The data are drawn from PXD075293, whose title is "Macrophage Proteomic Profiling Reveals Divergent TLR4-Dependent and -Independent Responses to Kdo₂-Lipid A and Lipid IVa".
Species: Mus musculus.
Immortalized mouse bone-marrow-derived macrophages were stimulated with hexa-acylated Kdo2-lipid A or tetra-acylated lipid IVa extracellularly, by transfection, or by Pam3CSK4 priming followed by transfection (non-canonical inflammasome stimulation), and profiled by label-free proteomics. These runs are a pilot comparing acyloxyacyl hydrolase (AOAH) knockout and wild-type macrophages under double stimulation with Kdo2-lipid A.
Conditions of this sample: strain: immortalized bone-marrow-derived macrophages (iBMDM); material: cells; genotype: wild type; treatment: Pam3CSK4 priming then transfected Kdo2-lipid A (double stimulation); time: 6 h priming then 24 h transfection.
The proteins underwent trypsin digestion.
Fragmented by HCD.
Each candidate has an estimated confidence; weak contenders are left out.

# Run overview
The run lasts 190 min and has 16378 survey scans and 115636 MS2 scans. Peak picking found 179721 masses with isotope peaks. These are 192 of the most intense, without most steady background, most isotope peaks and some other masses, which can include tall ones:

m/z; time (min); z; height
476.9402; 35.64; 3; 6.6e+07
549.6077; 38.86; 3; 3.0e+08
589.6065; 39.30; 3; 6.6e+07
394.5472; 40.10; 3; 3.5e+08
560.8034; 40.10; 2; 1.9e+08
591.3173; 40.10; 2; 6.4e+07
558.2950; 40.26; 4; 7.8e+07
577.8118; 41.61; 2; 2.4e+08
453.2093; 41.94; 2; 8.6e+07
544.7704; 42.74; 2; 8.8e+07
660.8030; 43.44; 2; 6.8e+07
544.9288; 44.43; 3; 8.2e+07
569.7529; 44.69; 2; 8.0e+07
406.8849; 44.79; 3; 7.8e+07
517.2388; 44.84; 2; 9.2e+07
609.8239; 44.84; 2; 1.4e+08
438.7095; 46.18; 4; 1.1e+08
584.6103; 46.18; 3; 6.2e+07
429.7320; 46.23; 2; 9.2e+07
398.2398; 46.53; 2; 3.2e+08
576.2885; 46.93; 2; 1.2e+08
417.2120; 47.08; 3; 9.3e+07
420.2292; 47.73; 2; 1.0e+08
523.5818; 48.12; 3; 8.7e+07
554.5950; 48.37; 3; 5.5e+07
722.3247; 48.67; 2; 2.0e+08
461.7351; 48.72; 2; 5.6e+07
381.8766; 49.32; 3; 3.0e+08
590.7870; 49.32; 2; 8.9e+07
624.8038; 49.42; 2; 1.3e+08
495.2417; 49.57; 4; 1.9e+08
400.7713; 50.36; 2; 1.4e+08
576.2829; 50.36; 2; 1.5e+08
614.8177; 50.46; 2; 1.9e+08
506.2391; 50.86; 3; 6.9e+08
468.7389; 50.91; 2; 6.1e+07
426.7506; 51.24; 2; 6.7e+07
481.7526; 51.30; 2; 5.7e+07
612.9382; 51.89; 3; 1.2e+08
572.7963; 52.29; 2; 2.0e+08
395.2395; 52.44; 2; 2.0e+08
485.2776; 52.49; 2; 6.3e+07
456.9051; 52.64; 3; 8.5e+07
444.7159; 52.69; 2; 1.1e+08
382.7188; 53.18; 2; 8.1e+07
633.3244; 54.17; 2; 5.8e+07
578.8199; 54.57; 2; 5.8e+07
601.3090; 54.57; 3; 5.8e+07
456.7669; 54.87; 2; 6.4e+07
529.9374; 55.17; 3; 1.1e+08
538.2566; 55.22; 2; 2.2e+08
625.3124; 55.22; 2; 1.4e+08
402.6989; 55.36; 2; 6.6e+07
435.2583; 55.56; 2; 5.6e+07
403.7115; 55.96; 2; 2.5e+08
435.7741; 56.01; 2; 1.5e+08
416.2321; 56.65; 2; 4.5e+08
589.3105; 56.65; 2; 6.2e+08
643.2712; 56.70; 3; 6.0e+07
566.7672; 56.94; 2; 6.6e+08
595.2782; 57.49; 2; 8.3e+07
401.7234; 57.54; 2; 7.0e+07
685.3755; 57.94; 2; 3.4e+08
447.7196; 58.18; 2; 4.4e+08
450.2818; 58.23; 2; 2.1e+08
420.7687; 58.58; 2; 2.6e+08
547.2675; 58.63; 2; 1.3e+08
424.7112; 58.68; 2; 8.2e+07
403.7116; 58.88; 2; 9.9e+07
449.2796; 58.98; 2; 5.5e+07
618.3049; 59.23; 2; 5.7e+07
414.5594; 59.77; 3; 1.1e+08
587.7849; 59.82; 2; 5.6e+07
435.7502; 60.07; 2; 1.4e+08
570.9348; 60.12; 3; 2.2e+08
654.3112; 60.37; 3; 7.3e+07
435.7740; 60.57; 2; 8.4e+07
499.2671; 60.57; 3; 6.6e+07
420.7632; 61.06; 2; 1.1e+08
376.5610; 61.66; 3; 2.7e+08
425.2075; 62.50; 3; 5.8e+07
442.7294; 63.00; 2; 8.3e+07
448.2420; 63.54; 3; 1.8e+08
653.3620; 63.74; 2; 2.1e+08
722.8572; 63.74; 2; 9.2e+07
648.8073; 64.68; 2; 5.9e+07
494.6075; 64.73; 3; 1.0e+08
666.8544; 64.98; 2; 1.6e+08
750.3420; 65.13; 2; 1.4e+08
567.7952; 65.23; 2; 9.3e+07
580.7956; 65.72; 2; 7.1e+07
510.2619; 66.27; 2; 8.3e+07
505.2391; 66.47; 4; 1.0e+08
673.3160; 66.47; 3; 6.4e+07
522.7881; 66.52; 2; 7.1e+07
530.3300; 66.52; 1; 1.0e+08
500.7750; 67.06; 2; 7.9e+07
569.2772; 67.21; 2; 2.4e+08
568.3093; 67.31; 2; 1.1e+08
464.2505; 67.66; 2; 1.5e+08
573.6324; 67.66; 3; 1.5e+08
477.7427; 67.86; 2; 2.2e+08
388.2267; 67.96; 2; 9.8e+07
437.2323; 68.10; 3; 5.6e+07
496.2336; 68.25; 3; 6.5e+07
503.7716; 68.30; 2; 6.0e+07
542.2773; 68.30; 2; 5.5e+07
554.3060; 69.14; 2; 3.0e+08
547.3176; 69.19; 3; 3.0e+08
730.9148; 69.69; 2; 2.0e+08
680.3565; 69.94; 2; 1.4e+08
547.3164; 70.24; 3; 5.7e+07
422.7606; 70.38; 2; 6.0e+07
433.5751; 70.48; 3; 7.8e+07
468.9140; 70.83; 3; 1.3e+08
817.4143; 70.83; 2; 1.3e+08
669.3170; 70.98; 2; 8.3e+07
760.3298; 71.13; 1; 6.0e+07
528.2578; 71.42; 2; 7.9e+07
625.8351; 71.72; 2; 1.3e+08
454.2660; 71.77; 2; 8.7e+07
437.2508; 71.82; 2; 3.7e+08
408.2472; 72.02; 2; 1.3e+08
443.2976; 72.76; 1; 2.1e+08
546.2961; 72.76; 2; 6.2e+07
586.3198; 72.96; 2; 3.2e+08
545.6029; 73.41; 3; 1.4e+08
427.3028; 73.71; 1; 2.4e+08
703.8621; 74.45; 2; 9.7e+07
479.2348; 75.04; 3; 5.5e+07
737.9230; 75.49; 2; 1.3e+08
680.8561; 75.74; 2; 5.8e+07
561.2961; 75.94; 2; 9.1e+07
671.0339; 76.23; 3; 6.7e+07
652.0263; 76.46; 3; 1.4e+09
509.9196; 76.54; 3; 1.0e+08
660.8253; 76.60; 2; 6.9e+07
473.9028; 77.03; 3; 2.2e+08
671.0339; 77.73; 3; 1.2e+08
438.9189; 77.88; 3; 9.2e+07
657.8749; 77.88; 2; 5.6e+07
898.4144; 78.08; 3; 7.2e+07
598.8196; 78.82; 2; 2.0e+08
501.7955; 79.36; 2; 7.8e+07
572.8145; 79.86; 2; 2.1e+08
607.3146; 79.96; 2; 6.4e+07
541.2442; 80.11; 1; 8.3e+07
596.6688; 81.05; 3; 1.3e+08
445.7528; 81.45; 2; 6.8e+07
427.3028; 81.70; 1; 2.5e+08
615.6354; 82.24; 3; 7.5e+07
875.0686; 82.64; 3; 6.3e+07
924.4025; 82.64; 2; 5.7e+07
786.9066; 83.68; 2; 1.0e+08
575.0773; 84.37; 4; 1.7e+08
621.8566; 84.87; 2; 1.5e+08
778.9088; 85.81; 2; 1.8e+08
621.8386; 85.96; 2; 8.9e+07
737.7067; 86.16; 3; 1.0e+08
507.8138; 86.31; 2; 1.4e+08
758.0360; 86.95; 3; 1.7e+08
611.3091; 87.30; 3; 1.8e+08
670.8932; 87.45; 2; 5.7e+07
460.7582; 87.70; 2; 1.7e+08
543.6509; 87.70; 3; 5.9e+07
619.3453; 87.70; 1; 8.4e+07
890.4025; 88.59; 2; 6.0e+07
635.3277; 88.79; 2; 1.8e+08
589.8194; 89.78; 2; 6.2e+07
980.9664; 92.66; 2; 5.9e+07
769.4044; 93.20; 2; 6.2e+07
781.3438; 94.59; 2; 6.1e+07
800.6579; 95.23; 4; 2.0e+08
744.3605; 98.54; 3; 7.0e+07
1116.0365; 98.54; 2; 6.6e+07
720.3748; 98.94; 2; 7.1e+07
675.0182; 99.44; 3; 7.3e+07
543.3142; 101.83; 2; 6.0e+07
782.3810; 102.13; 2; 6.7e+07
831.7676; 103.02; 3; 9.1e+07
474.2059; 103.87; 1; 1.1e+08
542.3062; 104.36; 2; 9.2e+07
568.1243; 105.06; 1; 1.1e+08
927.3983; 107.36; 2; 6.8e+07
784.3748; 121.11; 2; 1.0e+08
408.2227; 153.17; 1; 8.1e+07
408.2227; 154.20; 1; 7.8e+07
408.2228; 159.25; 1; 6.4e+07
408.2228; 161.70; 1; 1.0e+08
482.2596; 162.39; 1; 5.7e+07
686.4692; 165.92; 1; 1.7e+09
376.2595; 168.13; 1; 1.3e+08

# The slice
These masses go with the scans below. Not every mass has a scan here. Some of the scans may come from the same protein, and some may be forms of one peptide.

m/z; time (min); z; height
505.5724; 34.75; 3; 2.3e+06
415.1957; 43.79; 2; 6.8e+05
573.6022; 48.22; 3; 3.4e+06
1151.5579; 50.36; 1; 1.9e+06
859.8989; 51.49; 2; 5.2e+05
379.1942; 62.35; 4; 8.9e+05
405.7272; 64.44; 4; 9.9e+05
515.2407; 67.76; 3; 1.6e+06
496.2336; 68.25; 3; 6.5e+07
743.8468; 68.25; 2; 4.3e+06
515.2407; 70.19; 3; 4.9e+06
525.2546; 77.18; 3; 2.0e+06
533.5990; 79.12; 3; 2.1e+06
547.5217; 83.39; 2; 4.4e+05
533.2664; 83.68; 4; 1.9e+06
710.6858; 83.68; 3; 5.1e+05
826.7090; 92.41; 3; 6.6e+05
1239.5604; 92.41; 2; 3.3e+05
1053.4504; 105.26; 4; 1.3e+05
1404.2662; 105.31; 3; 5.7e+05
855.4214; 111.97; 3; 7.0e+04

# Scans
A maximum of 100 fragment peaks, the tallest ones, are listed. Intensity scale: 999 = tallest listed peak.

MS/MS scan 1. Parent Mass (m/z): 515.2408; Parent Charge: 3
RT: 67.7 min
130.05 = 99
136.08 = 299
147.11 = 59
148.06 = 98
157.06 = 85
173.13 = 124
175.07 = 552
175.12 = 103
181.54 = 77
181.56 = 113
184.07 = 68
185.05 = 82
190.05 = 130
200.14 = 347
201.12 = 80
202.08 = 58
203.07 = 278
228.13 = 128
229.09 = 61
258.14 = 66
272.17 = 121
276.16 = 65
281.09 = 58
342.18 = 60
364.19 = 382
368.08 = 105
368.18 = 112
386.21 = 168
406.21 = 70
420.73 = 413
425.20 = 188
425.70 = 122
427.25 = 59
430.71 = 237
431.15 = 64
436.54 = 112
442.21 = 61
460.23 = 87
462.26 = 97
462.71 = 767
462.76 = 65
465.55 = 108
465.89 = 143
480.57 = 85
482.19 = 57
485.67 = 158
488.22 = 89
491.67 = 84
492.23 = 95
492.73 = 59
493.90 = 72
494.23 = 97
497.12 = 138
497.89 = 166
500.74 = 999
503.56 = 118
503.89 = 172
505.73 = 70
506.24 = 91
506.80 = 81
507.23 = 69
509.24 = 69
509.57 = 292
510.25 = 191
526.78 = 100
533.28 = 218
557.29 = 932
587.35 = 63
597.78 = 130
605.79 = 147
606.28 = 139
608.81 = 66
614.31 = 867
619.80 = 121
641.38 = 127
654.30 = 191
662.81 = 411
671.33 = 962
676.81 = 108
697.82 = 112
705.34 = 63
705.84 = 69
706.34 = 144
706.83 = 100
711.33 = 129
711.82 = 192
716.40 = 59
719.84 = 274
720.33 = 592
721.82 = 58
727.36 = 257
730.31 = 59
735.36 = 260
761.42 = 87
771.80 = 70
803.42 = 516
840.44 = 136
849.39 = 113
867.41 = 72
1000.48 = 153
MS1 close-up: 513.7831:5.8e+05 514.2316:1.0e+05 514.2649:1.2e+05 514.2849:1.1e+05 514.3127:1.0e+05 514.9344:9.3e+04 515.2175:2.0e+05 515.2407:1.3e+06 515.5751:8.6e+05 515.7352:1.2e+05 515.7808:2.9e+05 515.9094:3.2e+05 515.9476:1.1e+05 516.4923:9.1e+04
Ranked matches: {"DSNNLC[Carbamidomethyl]LH[Carbamidomethyl]FNPR": "fairly confident, 90%"}
Interpreted peaks: y1 175.12, y2 272.17, y3 386.21, y4 533.28, y5 727.36, y5++ 364.19, y6 840.44, y6++ 420.73, y7 1000.48, y7++ 500.74, y8++ 557.29, y9++ 614.31, y10++ 671.33, b2 203.07, b4 431.15, y7-NH3++ 492.23, y9-NH3++ 605.79, y10-NH3++ 662.81, y11-H2O++ 705.84, b2-H2O 185.05, a2 175.07, precursor-H2O+++ 509.24, precursor-NH3+++ 509.57, internal SN-H2O 184.07, internal NL-CO 200.14, internal SN 202.08, internal NL 228.13, internal NN 229.09, internal NNL 342.18

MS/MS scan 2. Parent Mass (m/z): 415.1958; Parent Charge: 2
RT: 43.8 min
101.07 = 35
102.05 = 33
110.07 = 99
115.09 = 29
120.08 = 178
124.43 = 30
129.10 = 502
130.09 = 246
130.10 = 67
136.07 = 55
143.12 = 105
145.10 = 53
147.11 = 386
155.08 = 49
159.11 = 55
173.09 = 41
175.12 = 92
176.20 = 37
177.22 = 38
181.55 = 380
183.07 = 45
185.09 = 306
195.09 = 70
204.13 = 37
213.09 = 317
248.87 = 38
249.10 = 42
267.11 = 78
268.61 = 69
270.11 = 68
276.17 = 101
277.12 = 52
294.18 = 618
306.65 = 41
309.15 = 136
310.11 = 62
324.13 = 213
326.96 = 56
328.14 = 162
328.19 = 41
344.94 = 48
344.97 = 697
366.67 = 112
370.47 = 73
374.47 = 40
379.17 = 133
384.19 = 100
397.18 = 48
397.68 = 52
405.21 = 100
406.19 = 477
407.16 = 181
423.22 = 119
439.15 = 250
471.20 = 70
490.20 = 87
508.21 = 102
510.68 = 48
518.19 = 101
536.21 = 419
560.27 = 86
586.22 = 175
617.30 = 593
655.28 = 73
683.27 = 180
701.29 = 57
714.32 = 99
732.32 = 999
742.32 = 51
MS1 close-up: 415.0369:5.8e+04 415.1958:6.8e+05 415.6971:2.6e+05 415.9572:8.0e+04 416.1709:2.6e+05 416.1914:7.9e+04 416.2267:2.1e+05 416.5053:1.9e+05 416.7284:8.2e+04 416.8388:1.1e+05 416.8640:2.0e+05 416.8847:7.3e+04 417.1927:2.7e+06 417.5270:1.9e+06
Ranked matches: {"PDGHEFK": "confident, 99%"}
Interpreted peaks: y1 147.11, y2 294.18, y3 423.22, y4 560.27, y5 617.30, y5++ 309.15, y6 732.32, y6++ 366.67, b2 213.09, b3 270.11, b4 407.16, b5 536.21, b5++ 268.61, b6 683.27, y1-H2O 129.10, y1-NH3 130.09, y2-H2O 276.17, y3-H2O 405.21, y6-H2O 714.32, b5-H2O 518.19, a2 185.09, a4 379.17, a5 508.21, a6 655.28, precursor-H2O++ 406.19, internal GH 195.09, internal EF 277.12, internal DGH 310.11, internal GHE 324.13, internal DGHE 439.15, E immonium 102.05, H immonium 110.07, F immonium 120.08

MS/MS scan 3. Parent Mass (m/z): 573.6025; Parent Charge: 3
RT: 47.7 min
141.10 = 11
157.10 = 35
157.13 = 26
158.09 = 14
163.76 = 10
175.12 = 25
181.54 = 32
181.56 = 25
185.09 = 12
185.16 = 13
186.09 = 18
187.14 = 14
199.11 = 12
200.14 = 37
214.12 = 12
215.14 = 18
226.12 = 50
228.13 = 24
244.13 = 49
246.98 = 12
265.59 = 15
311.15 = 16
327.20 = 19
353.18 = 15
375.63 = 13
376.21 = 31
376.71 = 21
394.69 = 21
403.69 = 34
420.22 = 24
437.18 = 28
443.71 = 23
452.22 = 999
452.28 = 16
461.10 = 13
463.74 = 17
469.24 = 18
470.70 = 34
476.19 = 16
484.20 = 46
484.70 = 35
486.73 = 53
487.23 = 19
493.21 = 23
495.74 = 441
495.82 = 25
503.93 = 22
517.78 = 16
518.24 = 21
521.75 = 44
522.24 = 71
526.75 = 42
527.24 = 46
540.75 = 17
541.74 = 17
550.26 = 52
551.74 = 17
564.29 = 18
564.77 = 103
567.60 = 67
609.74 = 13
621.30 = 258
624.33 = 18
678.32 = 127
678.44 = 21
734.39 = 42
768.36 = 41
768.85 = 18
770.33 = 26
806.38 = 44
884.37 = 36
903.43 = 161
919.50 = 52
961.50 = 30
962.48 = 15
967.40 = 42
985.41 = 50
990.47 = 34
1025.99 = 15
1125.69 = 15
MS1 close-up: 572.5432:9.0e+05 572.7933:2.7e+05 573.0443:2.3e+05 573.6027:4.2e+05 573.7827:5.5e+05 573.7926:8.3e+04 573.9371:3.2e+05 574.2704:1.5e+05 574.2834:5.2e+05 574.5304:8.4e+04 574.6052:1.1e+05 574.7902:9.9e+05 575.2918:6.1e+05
Ranked matches: {"[Carbamidomethyl]-FNAHGDANTIVC[Carbamidomethyl]NTK": "doubtful, 25%", "FNAH[Carbamidomethyl]GDANTIVC[Carbamidomethyl]NTK": "doubtful, 5%"}
Interpreted peaks, taking the likeliest candidate: y4 522.24, y5 621.30, y5++ 311.15, y6 734.39, b4 527.24, b7 770.33, b8 884.37, b9 985.41, b9++ 493.21, b9-H2O 967.40, b9-H2O++ 484.20, b9-NH3++ 484.70, b10-H2O++ 540.75, precursor-H2O+++ 567.60

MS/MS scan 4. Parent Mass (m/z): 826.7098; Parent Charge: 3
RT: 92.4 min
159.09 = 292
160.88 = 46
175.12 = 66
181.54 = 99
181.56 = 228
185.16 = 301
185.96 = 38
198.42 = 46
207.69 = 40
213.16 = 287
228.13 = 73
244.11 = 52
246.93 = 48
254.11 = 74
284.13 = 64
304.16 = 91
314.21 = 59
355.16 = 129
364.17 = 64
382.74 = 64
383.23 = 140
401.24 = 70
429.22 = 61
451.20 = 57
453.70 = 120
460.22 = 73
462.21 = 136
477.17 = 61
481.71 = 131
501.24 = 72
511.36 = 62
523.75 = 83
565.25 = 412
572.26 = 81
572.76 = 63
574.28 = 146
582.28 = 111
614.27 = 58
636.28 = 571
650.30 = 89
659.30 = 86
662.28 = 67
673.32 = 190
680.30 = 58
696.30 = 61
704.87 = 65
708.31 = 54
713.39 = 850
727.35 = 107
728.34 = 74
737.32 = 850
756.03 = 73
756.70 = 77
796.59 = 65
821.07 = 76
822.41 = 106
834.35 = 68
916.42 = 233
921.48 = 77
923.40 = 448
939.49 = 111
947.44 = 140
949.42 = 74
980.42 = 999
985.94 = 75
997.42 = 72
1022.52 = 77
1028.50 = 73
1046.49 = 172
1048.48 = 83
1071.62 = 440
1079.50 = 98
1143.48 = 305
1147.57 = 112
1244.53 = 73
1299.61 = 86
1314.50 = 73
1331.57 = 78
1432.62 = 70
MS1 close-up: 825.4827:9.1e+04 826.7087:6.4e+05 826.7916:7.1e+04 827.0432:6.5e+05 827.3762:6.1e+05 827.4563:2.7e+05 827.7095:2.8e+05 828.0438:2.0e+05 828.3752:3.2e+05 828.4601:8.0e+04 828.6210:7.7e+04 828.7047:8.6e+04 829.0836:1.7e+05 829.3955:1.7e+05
Ranked matches: {"LVTSP[Oxidation]C[Carbamidomethyl]C[Carbamidomethyl]IVTSTYGWTANM[Oxidation]ER": "fairly confident, 90%"}
Interpreted peaks: y1 175.12, y2 304.16, y3 451.20, y4 565.25, y5 636.28, y6 737.32, y7 923.40, y7++ 462.21, y8 980.42, y9 1143.48, y10 1244.53, y11 1331.57, y12 1432.62, b2 213.16, b3 314.21, b4 401.24, b7 834.35, b8 947.44, b9 1046.49, b10 1147.57, y4-CH4SO 501.24, y6-CH4SO 673.32, y7-NH3++ 453.70, y8-CH4SO 916.42, y8-H2O++ 481.71, y10-NH3++ 614.27, y12-NH3++ 708.31, b4-H2O 383.23, b9-H2O 1028.50, a2 185.16, internal GW 244.11, W immonium 159.09

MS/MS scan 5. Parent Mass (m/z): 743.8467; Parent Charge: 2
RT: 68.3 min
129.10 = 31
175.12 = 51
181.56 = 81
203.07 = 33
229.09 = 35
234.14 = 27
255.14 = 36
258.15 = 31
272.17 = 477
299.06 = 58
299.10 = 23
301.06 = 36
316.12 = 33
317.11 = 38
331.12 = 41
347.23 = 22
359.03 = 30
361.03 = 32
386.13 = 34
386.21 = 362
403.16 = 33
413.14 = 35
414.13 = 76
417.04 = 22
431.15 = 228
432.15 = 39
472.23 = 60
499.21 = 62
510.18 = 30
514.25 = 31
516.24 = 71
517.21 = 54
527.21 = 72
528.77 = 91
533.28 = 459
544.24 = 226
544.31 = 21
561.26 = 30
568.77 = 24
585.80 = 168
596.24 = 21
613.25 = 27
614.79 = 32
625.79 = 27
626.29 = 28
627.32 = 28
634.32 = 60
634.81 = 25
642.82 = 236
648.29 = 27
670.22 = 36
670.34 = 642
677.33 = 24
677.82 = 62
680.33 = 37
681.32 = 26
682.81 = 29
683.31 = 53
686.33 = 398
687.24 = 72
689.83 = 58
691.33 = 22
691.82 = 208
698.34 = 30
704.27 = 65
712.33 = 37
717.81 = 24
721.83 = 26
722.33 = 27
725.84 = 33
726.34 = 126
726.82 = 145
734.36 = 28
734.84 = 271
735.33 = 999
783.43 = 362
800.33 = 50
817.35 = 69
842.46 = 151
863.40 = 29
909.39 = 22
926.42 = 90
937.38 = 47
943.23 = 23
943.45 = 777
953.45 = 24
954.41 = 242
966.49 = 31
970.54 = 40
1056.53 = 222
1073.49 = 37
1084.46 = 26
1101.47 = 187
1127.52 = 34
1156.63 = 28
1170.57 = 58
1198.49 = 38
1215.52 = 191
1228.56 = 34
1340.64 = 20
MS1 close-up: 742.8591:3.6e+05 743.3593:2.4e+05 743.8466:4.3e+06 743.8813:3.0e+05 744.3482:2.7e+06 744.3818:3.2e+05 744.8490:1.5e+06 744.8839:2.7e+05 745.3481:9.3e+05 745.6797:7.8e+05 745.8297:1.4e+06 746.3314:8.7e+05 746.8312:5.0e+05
Compared with scan 1, the neutral mass is about 57.02 Da lighter. The peaks in common include that scan's b2, b4, y1, y2, y3 and y4. Shifted by that mass, divided by the ion's charge: that scan's y5 to 670.34, y6 to 783.43, y7 to 943.45, y7++ to 472.23, y8++ to 528.77.
Ranked matches: {"DSNNLC[Carbamidomethyl]LHFNPR": "confident, 99%"}
Interpreted peaks: y1 175.12, y2 272.17, y3 386.21, y4 533.28, y5 670.34, y6 783.43, y7 943.45, y7++ 472.23, y8 1056.53, y8++ 528.77, y9++ 585.80, y10++ 642.82, y11++ 686.33, b2 203.07, b3 317.11, b4 431.15, b5 544.24, b6 704.27, b7 817.35, b8 954.41, b9 1101.47, b10 1215.52, y2-NH3 255.14, y11-H2O++ 677.33, y11-NH3++ 677.82, b3-H2O 299.10, b4-H2O 413.14, b4-NH3 414.13, b5-NH3 527.21, b6-NH3 687.24, b7-NH3 800.33, b8-NH3 937.38, b9-NH3 1084.46, b10-NH3 1198.49, a4 403.16, a5 516.24, a8 926.42, a9 1073.49, precursor-H2O++ 734.84, precursor-NH3++ 735.33, internal NN 229.09

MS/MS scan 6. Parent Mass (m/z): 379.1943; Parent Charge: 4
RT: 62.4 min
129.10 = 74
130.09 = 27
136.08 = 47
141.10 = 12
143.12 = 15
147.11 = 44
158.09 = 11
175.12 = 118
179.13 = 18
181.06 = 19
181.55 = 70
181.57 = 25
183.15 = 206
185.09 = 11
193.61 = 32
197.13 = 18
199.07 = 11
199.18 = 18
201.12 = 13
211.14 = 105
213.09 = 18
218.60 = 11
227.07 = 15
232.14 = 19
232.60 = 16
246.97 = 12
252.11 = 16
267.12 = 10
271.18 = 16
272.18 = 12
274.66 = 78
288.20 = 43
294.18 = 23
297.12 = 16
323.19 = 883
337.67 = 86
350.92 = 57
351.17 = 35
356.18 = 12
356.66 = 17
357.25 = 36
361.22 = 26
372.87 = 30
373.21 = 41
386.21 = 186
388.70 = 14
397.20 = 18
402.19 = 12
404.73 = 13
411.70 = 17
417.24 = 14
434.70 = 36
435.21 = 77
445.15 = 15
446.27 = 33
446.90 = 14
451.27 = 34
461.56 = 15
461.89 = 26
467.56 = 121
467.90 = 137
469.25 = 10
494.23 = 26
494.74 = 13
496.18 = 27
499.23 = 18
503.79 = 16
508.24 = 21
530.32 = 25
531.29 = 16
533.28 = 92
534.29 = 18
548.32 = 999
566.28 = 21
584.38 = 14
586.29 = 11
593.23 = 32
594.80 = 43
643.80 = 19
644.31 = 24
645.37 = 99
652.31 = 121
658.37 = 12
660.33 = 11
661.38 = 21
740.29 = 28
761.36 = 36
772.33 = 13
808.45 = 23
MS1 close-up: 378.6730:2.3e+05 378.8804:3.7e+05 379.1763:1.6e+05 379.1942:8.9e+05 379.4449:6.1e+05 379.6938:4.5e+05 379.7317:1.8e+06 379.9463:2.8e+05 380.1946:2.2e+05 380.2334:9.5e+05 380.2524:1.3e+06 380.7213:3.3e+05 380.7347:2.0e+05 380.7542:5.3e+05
Ranked matches: {"LPDGH[Carbamidomethyl]EFKFPNR": "leaning, 65%", "LPDGHE[Carbamidomethyl]FKFPNR": "doubtful, 5%"}
Interpreted peaks, taking the likeliest candidate: y1 175.12, y3 386.21, y3++ 193.61, y4 533.28, y5 661.38, y6 808.45, y6++ 404.73, y7++ 469.25, y9++ 594.80, y10++ 652.31, y10+++ 435.21, y11+++ 467.56, y11++++ 350.92, b2 211.14, y1-NH3 158.09, y9-NH3++ 586.29, y10-NH3++ 643.80, a2 183.15, internal DGH[Carbamidomethyl]E 496.18, internal PDGH[Carbamidomethyl]E 593.23, y11++++ isotope 351.17, y11+++ isotope 467.90

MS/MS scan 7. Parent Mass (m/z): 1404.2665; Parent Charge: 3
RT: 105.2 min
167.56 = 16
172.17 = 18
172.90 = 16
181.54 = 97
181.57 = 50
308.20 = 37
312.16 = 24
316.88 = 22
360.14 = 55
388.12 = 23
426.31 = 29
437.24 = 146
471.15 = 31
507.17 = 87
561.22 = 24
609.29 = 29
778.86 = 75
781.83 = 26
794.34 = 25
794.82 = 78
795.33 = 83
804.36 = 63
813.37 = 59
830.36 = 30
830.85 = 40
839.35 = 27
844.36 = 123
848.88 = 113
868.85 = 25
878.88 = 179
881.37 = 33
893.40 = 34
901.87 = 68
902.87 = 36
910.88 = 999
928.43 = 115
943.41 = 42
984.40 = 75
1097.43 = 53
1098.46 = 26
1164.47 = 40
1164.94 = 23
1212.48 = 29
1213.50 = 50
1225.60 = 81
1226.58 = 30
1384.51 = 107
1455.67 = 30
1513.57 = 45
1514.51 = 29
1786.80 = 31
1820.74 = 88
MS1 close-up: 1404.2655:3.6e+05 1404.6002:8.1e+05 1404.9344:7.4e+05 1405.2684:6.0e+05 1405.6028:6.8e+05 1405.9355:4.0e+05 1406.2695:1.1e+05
Ranked matches: {"LGLGIDEDDPTVDDTSAAVTEEM[Oxidation]PPLEGDDDTSRM[Oxidation]EEVD": "fairly confident, 90%"}
Interpreted peaks: y6 794.34, y7 881.37, y9 1097.43, y10 1212.48, y12 1384.51, y13 1513.57, y16 1820.74, y16++ 910.88, y17++ 984.40, y21++ 1213.50, b9 928.43, b12 1225.60, b14 1455.67, y16-CH4SO++ 878.88, y16-H2O++ 901.87, internal PPL 308.20, internal TEE 360.14, internal PPLE 437.24, internal TEEM[Oxidation] 507.17, internal PPLEGD 609.29

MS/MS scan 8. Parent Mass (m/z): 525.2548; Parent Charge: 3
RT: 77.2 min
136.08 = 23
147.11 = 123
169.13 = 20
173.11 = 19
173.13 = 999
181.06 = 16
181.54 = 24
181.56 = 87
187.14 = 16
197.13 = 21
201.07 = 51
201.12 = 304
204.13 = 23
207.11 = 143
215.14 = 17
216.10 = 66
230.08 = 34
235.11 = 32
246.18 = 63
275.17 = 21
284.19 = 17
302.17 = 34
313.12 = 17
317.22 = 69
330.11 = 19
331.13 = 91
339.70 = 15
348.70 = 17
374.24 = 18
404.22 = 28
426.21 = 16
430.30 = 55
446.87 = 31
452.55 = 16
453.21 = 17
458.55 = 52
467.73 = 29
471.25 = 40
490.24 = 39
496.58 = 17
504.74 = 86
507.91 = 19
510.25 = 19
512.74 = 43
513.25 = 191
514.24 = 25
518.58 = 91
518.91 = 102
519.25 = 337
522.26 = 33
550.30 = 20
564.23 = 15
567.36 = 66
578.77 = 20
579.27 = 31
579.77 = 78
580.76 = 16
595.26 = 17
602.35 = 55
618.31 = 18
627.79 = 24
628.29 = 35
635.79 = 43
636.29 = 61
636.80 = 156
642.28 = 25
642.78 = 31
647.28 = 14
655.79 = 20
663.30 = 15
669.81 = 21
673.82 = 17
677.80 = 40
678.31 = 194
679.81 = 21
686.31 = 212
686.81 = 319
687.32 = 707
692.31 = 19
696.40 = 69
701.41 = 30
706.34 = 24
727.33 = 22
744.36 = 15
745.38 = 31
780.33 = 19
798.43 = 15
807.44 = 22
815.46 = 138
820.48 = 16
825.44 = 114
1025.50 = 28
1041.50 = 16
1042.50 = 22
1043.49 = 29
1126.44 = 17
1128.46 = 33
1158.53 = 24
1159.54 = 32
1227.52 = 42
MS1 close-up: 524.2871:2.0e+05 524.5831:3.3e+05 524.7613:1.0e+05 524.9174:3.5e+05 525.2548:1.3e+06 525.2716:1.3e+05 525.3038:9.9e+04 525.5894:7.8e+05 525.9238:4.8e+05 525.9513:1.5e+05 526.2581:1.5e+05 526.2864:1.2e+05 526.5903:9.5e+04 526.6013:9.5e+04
Ranked matches: {"SLTNDW[Dioxidation]EEHLAVK": "fairly confident, 90%"}
Interpreted peaks: y1 147.11, y2 246.18, y3 317.22, y4 430.30, y5 567.36, y5++ 284.19, y6 696.40, y6++ 348.70, y7 825.44, y8++ 522.26, y9 1158.53, y9++ 579.77, y10++ 636.80, y11++ 687.32, y11+++ 458.55, b2 201.12, b3 302.17, y6-H2O++ 339.70, y7-H2O 807.44, y7-H2O++ 404.22, y8-H2O 1025.50, y10-H2O++ 627.79, y10-NH3++ 628.29, y11-H2O++ 678.31, b9-H2O 1126.44, b11-H2O++ 655.79, a2 173.13, precursor-H2O+++ 519.25, internal LT-CO 187.14, internal LT-H2O 197.13, internal LT 215.14, internal TN 216.10, internal ND 230.08, internal TND 331.13, y9 isotope 1159.54

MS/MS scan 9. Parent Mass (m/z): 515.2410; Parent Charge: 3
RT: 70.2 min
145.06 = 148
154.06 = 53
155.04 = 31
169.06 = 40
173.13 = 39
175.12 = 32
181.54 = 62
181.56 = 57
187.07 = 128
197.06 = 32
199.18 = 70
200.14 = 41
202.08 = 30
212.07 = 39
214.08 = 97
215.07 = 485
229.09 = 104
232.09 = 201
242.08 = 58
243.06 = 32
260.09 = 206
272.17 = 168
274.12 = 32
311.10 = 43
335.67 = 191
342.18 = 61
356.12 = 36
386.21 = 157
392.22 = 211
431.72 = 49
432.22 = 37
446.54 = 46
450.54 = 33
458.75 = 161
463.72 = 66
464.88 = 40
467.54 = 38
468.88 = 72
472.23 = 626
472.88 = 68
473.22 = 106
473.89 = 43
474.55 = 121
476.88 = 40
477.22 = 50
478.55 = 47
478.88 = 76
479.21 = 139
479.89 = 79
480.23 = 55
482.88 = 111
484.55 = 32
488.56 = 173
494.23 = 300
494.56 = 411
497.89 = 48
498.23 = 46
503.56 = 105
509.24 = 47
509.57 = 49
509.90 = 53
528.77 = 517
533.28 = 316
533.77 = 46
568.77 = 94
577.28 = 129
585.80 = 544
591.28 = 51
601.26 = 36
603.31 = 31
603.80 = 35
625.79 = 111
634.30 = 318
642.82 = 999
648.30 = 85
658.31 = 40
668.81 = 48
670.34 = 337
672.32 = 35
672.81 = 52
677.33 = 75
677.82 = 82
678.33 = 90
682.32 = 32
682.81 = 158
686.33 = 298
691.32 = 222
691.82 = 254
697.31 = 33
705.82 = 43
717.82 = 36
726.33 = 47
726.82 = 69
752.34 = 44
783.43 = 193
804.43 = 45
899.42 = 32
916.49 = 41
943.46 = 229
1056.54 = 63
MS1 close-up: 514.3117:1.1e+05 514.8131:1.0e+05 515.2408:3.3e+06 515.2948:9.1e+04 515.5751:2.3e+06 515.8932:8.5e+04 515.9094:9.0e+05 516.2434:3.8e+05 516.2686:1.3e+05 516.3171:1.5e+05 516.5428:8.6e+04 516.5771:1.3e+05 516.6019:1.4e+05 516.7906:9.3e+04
The same precursor as scan 1, but 2 min later. A modification may sit on another residue here, which would move the fragments between the two sites. Shared peaks include scan 1's y1, y2, y3 and y4.
Ranked matches: {"[Carbamidomethyl]-DSNNLC[Carbamidomethyl]LHFNPR": "tentative, 60%", "D[Carbamidomethyl]SNNLC[Carbamidomethyl]LHFNPR": "doubtful, 30%"}
Interpreted peaks, taking the likeliest candidate: y1 175.12, y2 272.17, y3 386.21, y4 533.28, y5 670.34, y5++ 335.67, y6 783.43, y6++ 392.22, y7 943.46, y7++ 472.23, y8 1056.54, y8++ 528.77, y9++ 585.80, y10++ 642.82, y11++ 686.33, b2 260.09, b5 601.26, y7-NH3++ 463.72, y9-NH3++ 577.28, y10-NH3++ 634.30, y11-H2O++ 677.33, y11-NH3++ 677.82, b2-H2O 242.08, b3-H2O 356.12, a1 145.06, a2 232.09, precursor-H2O+++ 509.24, precursor-NH3+++ 509.57, internal SN 202.08, internal NN 229.09, internal LC[Carbamidomethyl] 274.12, internal NNL 342.18, precursor-NH3+++ isotope 509.90, y11-NH3++ isotope 678.33

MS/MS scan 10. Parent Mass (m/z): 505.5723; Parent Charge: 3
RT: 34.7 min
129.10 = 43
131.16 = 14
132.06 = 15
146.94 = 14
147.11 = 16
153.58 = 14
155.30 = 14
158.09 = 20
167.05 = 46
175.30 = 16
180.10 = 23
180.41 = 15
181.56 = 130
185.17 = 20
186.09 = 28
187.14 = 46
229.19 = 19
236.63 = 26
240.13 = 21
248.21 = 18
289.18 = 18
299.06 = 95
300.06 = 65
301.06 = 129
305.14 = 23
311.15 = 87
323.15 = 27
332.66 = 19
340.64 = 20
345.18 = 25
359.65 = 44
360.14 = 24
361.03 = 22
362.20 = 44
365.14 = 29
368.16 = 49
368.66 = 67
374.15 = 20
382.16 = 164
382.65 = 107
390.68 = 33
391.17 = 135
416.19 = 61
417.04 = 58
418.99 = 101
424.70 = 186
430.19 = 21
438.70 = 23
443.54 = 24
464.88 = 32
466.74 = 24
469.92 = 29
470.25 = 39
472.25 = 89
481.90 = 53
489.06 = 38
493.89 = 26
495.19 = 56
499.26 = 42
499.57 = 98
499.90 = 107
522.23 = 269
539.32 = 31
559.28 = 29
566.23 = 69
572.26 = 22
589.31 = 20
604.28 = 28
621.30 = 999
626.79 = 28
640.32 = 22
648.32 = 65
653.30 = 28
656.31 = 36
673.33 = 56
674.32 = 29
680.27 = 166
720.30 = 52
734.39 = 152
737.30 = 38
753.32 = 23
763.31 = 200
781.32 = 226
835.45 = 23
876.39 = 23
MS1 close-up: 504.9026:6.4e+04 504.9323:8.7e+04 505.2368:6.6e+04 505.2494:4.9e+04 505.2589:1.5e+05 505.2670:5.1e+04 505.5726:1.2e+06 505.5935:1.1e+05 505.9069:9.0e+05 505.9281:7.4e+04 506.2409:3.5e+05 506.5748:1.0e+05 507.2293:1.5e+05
Ranked matches: {"NAHGDANTIVC[Carbamidomethyl]NTK": "confident, 99%"}
Interpreted peaks: y1 147.11, y3 362.20, y4 522.23, y5 621.30, y5++ 311.15, y6 734.39, b2 186.09, b3 323.15, b5 495.19, b6 566.23, b7 680.27, b7++ 340.64, b8 781.32, b8++ 391.17, y1-H2O 129.10, y3-NH3 345.18, y5-NH3 604.28, y12-H2O++ 656.31, b3-H2O 305.14, b8-H2O 763.31, b8-H2O++ 382.16, b8-NH3++ 382.65, b9-H2O 876.39, b9-H2O++ 438.70, a2 158.09, precursor-H2O+++ 499.57, precursor-H2O+++ isotope 499.90

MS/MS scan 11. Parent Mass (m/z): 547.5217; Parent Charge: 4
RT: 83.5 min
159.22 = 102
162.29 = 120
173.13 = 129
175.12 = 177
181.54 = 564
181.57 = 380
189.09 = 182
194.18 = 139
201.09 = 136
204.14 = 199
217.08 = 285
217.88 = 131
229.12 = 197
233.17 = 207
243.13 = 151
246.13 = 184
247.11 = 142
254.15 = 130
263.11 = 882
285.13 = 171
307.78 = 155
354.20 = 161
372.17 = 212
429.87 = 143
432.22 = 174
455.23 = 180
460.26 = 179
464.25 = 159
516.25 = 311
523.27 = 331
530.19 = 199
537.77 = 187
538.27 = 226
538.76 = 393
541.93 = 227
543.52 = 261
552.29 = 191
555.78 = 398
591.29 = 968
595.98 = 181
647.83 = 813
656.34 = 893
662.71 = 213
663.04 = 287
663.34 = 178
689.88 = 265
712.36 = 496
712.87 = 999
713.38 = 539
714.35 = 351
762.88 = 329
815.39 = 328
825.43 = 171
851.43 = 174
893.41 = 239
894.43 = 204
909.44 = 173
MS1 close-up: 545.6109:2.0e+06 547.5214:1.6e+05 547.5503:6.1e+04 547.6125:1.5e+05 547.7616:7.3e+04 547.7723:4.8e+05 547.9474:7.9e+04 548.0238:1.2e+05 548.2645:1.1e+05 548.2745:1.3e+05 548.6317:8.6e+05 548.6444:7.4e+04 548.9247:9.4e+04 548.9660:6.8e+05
Ranked matches: {"C[Carbamidomethyl]LELFTELAEDK[Carbamidomethyl]ENYKK": "doubtful, 15%", "C[Carbamidomethyl]LELFTELAE[Carbamidomethyl]DKENYKK": "doubtful, 10%", "C[Carbamidomethyl]LELFTELAED[Carbamidomethyl]KENYKK": "doubtful, 5%"}
Interpreted peaks, taking the likeliest candidate: y8++ 555.78, y9++ 591.29, y10++ 647.83, y10+++ 432.22, y11++ 712.36, y12++ 762.88, b4 516.25, b7 893.41, y5-H2O 663.34, a2 246.13

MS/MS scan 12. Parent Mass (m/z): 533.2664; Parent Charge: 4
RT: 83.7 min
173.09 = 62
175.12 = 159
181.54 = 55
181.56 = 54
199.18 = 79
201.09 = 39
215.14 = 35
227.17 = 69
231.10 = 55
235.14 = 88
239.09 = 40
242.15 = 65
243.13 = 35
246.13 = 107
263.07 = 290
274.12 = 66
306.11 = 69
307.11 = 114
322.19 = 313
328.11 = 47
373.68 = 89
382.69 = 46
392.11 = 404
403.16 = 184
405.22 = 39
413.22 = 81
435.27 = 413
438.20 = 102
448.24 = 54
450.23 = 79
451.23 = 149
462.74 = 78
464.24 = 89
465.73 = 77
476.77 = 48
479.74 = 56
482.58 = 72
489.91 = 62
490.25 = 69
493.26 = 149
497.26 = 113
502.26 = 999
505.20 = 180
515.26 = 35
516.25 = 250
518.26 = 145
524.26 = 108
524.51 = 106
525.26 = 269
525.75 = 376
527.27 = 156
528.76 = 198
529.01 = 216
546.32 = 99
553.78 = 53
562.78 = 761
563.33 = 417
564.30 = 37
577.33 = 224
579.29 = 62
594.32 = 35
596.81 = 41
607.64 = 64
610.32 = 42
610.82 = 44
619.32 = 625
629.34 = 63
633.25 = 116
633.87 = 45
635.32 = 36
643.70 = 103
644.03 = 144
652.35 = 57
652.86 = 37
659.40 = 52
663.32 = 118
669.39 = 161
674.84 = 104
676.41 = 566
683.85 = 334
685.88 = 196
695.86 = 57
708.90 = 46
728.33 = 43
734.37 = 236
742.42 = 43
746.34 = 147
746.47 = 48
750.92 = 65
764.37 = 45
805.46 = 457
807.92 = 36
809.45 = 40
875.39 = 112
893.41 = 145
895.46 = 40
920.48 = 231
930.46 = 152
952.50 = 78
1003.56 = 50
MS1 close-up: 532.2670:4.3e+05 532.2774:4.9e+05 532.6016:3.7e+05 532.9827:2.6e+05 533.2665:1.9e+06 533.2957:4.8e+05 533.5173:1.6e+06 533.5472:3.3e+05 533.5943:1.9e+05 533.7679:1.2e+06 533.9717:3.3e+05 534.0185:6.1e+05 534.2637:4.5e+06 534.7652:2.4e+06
Ranked matches: {"C[Carbamidomethyl]LELFTELAEDKENYKK": "confident, 99%"}
Interpreted peaks: y6 809.45, y7++ 462.74, y8++ 527.27, y9++ 562.78, y10++ 619.32, y10+++ 413.22, y11++ 683.85, y12++ 734.37, y12+++ 489.91, y16++++ 493.26, b2 274.12, b3 403.16, b4 516.25, b5 663.32, b6 764.37, b7 893.41, y8-H2O++ 518.26, y9-H2O++ 553.78, y10-H2O++ 610.32, y11-H2O++ 674.84, b7-H2O 875.39, a2 246.13, a5 635.32, precursor-H2O++++ 528.76, precursor-NH3++++ 529.01, y12+++ isotope 490.25, y10-H2O++ isotope 610.82
Likely also present: M[Oxidation]DELQLFR/2 at m/z 534.26, with y1 175.12, b2 263.07, y2 322.19, b3 392.11, y3 435.27, b4 505.20, y4 563.33, b5 633.25, y5 676.41, b6 746.34, y6 805.46, y7 920.48

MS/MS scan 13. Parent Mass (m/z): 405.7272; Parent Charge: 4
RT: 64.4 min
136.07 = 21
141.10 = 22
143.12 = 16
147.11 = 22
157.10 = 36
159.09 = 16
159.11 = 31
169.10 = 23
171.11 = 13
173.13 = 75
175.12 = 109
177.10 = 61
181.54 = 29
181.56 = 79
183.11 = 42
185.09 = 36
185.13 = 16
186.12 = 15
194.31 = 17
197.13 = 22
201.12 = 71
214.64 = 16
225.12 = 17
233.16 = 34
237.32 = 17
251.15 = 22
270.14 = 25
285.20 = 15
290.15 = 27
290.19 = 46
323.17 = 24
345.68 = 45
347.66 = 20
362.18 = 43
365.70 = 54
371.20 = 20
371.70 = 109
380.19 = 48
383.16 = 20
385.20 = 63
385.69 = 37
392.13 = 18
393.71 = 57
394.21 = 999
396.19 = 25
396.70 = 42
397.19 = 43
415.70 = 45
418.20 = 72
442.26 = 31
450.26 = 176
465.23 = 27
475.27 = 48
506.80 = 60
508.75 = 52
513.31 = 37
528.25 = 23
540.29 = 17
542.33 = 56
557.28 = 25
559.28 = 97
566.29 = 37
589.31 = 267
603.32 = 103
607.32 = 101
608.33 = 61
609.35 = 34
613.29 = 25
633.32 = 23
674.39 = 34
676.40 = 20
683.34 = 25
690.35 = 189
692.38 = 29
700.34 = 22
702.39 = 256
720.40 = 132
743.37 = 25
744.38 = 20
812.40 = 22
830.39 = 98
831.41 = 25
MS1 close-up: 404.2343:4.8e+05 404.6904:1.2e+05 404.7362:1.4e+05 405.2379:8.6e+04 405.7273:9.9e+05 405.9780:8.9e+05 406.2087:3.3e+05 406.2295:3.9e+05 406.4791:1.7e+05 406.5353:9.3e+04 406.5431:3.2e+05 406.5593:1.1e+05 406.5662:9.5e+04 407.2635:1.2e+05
Ranked matches: {"ELHINLIPSK[Carbamidomethyl]QDR": "leaning, 75%"}
Interpreted peaks: y1 175.12, y3 418.20, y4 603.32, y5 690.35, y5++ 345.68, y6++ 394.21, b3 380.19, b5 607.32, b6 720.40, y6-H2O++ 385.20, y6-NH3++ 385.69, b2-H2O 225.12, b3-H2O 362.18, b4-H2O 475.27, b5-H2O 589.31, b6-H2O 702.39, internal PS-CO 157.10, internal PS 185.09, internal LH 251.15, internal PSK[Carbamidomethyl]QD 613.29

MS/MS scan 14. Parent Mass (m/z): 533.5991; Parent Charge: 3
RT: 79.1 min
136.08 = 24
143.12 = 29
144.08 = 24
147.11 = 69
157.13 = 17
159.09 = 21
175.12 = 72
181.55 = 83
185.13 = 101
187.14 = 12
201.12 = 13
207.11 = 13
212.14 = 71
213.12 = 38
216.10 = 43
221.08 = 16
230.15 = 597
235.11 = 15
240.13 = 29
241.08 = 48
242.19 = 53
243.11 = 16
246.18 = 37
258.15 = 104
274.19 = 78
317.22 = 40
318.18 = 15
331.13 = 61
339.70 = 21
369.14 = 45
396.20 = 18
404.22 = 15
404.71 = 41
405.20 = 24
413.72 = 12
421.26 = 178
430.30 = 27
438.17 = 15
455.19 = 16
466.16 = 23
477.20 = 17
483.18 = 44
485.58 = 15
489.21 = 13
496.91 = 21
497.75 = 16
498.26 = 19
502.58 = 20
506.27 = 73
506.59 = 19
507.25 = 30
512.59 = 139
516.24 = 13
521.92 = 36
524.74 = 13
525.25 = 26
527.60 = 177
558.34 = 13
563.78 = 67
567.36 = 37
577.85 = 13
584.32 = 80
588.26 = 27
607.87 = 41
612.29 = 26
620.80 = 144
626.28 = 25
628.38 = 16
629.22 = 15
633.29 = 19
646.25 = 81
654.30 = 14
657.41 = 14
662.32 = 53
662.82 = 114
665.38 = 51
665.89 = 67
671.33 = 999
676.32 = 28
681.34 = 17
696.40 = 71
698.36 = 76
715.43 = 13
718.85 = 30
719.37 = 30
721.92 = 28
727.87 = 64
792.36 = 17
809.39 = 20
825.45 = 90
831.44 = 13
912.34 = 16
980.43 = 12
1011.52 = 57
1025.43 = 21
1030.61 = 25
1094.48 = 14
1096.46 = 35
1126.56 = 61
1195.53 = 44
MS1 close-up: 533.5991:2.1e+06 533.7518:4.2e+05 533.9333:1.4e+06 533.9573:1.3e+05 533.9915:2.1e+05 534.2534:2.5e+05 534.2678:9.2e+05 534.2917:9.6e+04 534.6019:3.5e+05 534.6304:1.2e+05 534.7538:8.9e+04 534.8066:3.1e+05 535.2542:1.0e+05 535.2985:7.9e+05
Against scan 8, the neutral mass is about 25.03 Da heavier. Shared peaks include scan 8's y1, y2, y3, y4, y5, y6 and y7.
Ranked matches: {"[Carbamidomethyl]-SLTNDWEEHLAVK": "fairly confident, 85%"}
Interpreted peaks: y1 147.11, y2 246.18, y3 317.22, y4 430.30, y5 567.36, y6 696.40, y7 825.45, y8 1011.52, y8++ 506.27, y9 1126.56, y9++ 563.78, y10++ 620.80, y11++ 671.33, y12++ 727.87, y12+++ 485.58, b2 258.15, b5 588.26, y6-H2O++ 339.70, y7-H2O++ 404.22, y8-NH3++ 497.75, y10-NH3++ 612.29, y11-H2O++ 662.32, y11-NH3++ 662.82, b2-H2O 240.13, a2 230.15, precursor-H2O+++ 527.60, internal LA-CO 157.13, internal LA 185.13, internal TN 216.10, internal TND 331.13, internal HLAV 421.26, W immonium 159.09

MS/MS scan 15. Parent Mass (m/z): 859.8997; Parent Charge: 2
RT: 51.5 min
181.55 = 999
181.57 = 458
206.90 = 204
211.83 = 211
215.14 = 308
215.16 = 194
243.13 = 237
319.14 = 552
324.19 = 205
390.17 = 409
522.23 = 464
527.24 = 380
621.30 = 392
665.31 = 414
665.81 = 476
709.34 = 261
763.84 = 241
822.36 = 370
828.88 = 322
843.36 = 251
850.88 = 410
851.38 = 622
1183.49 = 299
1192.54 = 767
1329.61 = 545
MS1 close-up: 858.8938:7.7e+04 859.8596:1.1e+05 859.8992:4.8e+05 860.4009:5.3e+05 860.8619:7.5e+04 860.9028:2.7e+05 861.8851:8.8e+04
Ranked matches: {"[Carbamidomethyl]-FNAHGDANTIVC[Carbamidomethyl]NTK": "tentative, 40%"}
Interpreted peaks: y4 522.23, y5 621.30, y11 1192.54, y12 1329.61, y12++ 665.31, b2 319.14, b3 390.17, b4 527.24, precursor-H2O++ 850.88, precursor-NH3++ 851.38, internal TI 215.14, y12++ isotope 665.81

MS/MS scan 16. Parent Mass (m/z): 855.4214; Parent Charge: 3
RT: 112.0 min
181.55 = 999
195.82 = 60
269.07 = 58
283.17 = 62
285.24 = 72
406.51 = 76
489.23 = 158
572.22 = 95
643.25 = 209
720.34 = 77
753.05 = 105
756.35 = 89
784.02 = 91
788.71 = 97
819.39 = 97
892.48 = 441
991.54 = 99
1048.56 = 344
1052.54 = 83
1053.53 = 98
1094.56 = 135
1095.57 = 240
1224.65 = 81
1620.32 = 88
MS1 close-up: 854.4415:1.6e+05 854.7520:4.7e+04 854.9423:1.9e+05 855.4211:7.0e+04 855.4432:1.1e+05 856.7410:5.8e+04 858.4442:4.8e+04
Ranked matches: unassigned

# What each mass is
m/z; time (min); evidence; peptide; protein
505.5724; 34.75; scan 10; NAHGDANTIVC[Carbamidomethyl]NTK; Lgals1
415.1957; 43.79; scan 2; PDGHEFK; Lgals1
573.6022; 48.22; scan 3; [Carbamidomethyl]-FNAHGDANTIVC[Carbamidomethyl]NTK (only a guess); Lgals1, if the peptide is right
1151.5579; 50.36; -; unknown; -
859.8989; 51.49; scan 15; [Carbamidomethyl]-FNAHGDANTIVC[Carbamidomethyl]NTK (only a guess); Lgals1, if the peptide is right
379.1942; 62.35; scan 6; LPDGH[Carbamidomethyl]EFKFPNR (uncertain); Lgals1, if the peptide is right
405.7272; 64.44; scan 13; ELHINLIPSK[Carbamidomethyl]QDR (uncertain); Hsp90aa1, if the peptide is right
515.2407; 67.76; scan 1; DSNNLC[Carbamidomethyl]LH[Carbamidomethyl]FNPR; Lgals1
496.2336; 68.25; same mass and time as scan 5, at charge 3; DSNNLC[Carbamidomethyl]LHFNPR; Lgals1
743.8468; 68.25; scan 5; DSNNLC[Carbamidomethyl]LHFNPR; Lgals1
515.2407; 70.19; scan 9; [Carbamidomethyl]-DSNNLC[Carbamidomethyl]LHFNPR (site uncertain); Lgals1
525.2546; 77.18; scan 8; SLTNDW[Dioxidation]EEHLAVK; Hsp90aa1
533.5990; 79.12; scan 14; [Carbamidomethyl]-SLTNDWEEHLAVK; Hsp90aa1
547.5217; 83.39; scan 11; C[Carbamidomethyl]LELFTELAEDK[Carbamidomethyl]ENYKK (only a guess); Hsp90aa1, if the peptide is right
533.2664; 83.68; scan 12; C[Carbamidomethyl]LELFTELAEDKENYKK; Hsp90aa1
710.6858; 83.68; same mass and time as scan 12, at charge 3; C[Carbamidomethyl]LELFTELAEDKENYKK; Hsp90aa1
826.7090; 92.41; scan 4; LVTSP[Oxidation]C[Carbamidomethyl]C[Carbamidomethyl]IVTSTYGWTANM[Oxidation]ER; Hsp90aa1
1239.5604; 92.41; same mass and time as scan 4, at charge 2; LVTSP[Oxidation]C[Carbamidomethyl]C[Carbamidomethyl]IVTSTYGWTANM[Oxidation]ER; Hsp90aa1
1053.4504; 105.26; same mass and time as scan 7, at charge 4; LGLGIDEDDPTVDDTSAAVTEEM[Oxidation]PPLEGDDDTSRM[Oxidation]EEVD; Hsp90aa1
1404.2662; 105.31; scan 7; LGLGIDEDDPTVDDTSAAVTEEM[Oxidation]PPLEGDDDTSRM[Oxidation]EEVD; Hsp90aa1
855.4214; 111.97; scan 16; unknown; -

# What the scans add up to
- Scans 1, 2, 5, 9 and 10: 3 peptides of Galectin-1 (Lgals1, P16045). These scans cover residues 38-49, 51-64 and 102-108 of its 135 residues. Scans 3, 6 and 15 may belong here too.
- Scans 4, 7, 8, 12 and 14: 4 peptides of Heat shock protein HSP 90-alpha (Hsp90aa1, P07901). These scans cover residues 316-328, 421-437, 593-613 and 695-733 of its 733 residues. Scans 11 and 13 may belong here too.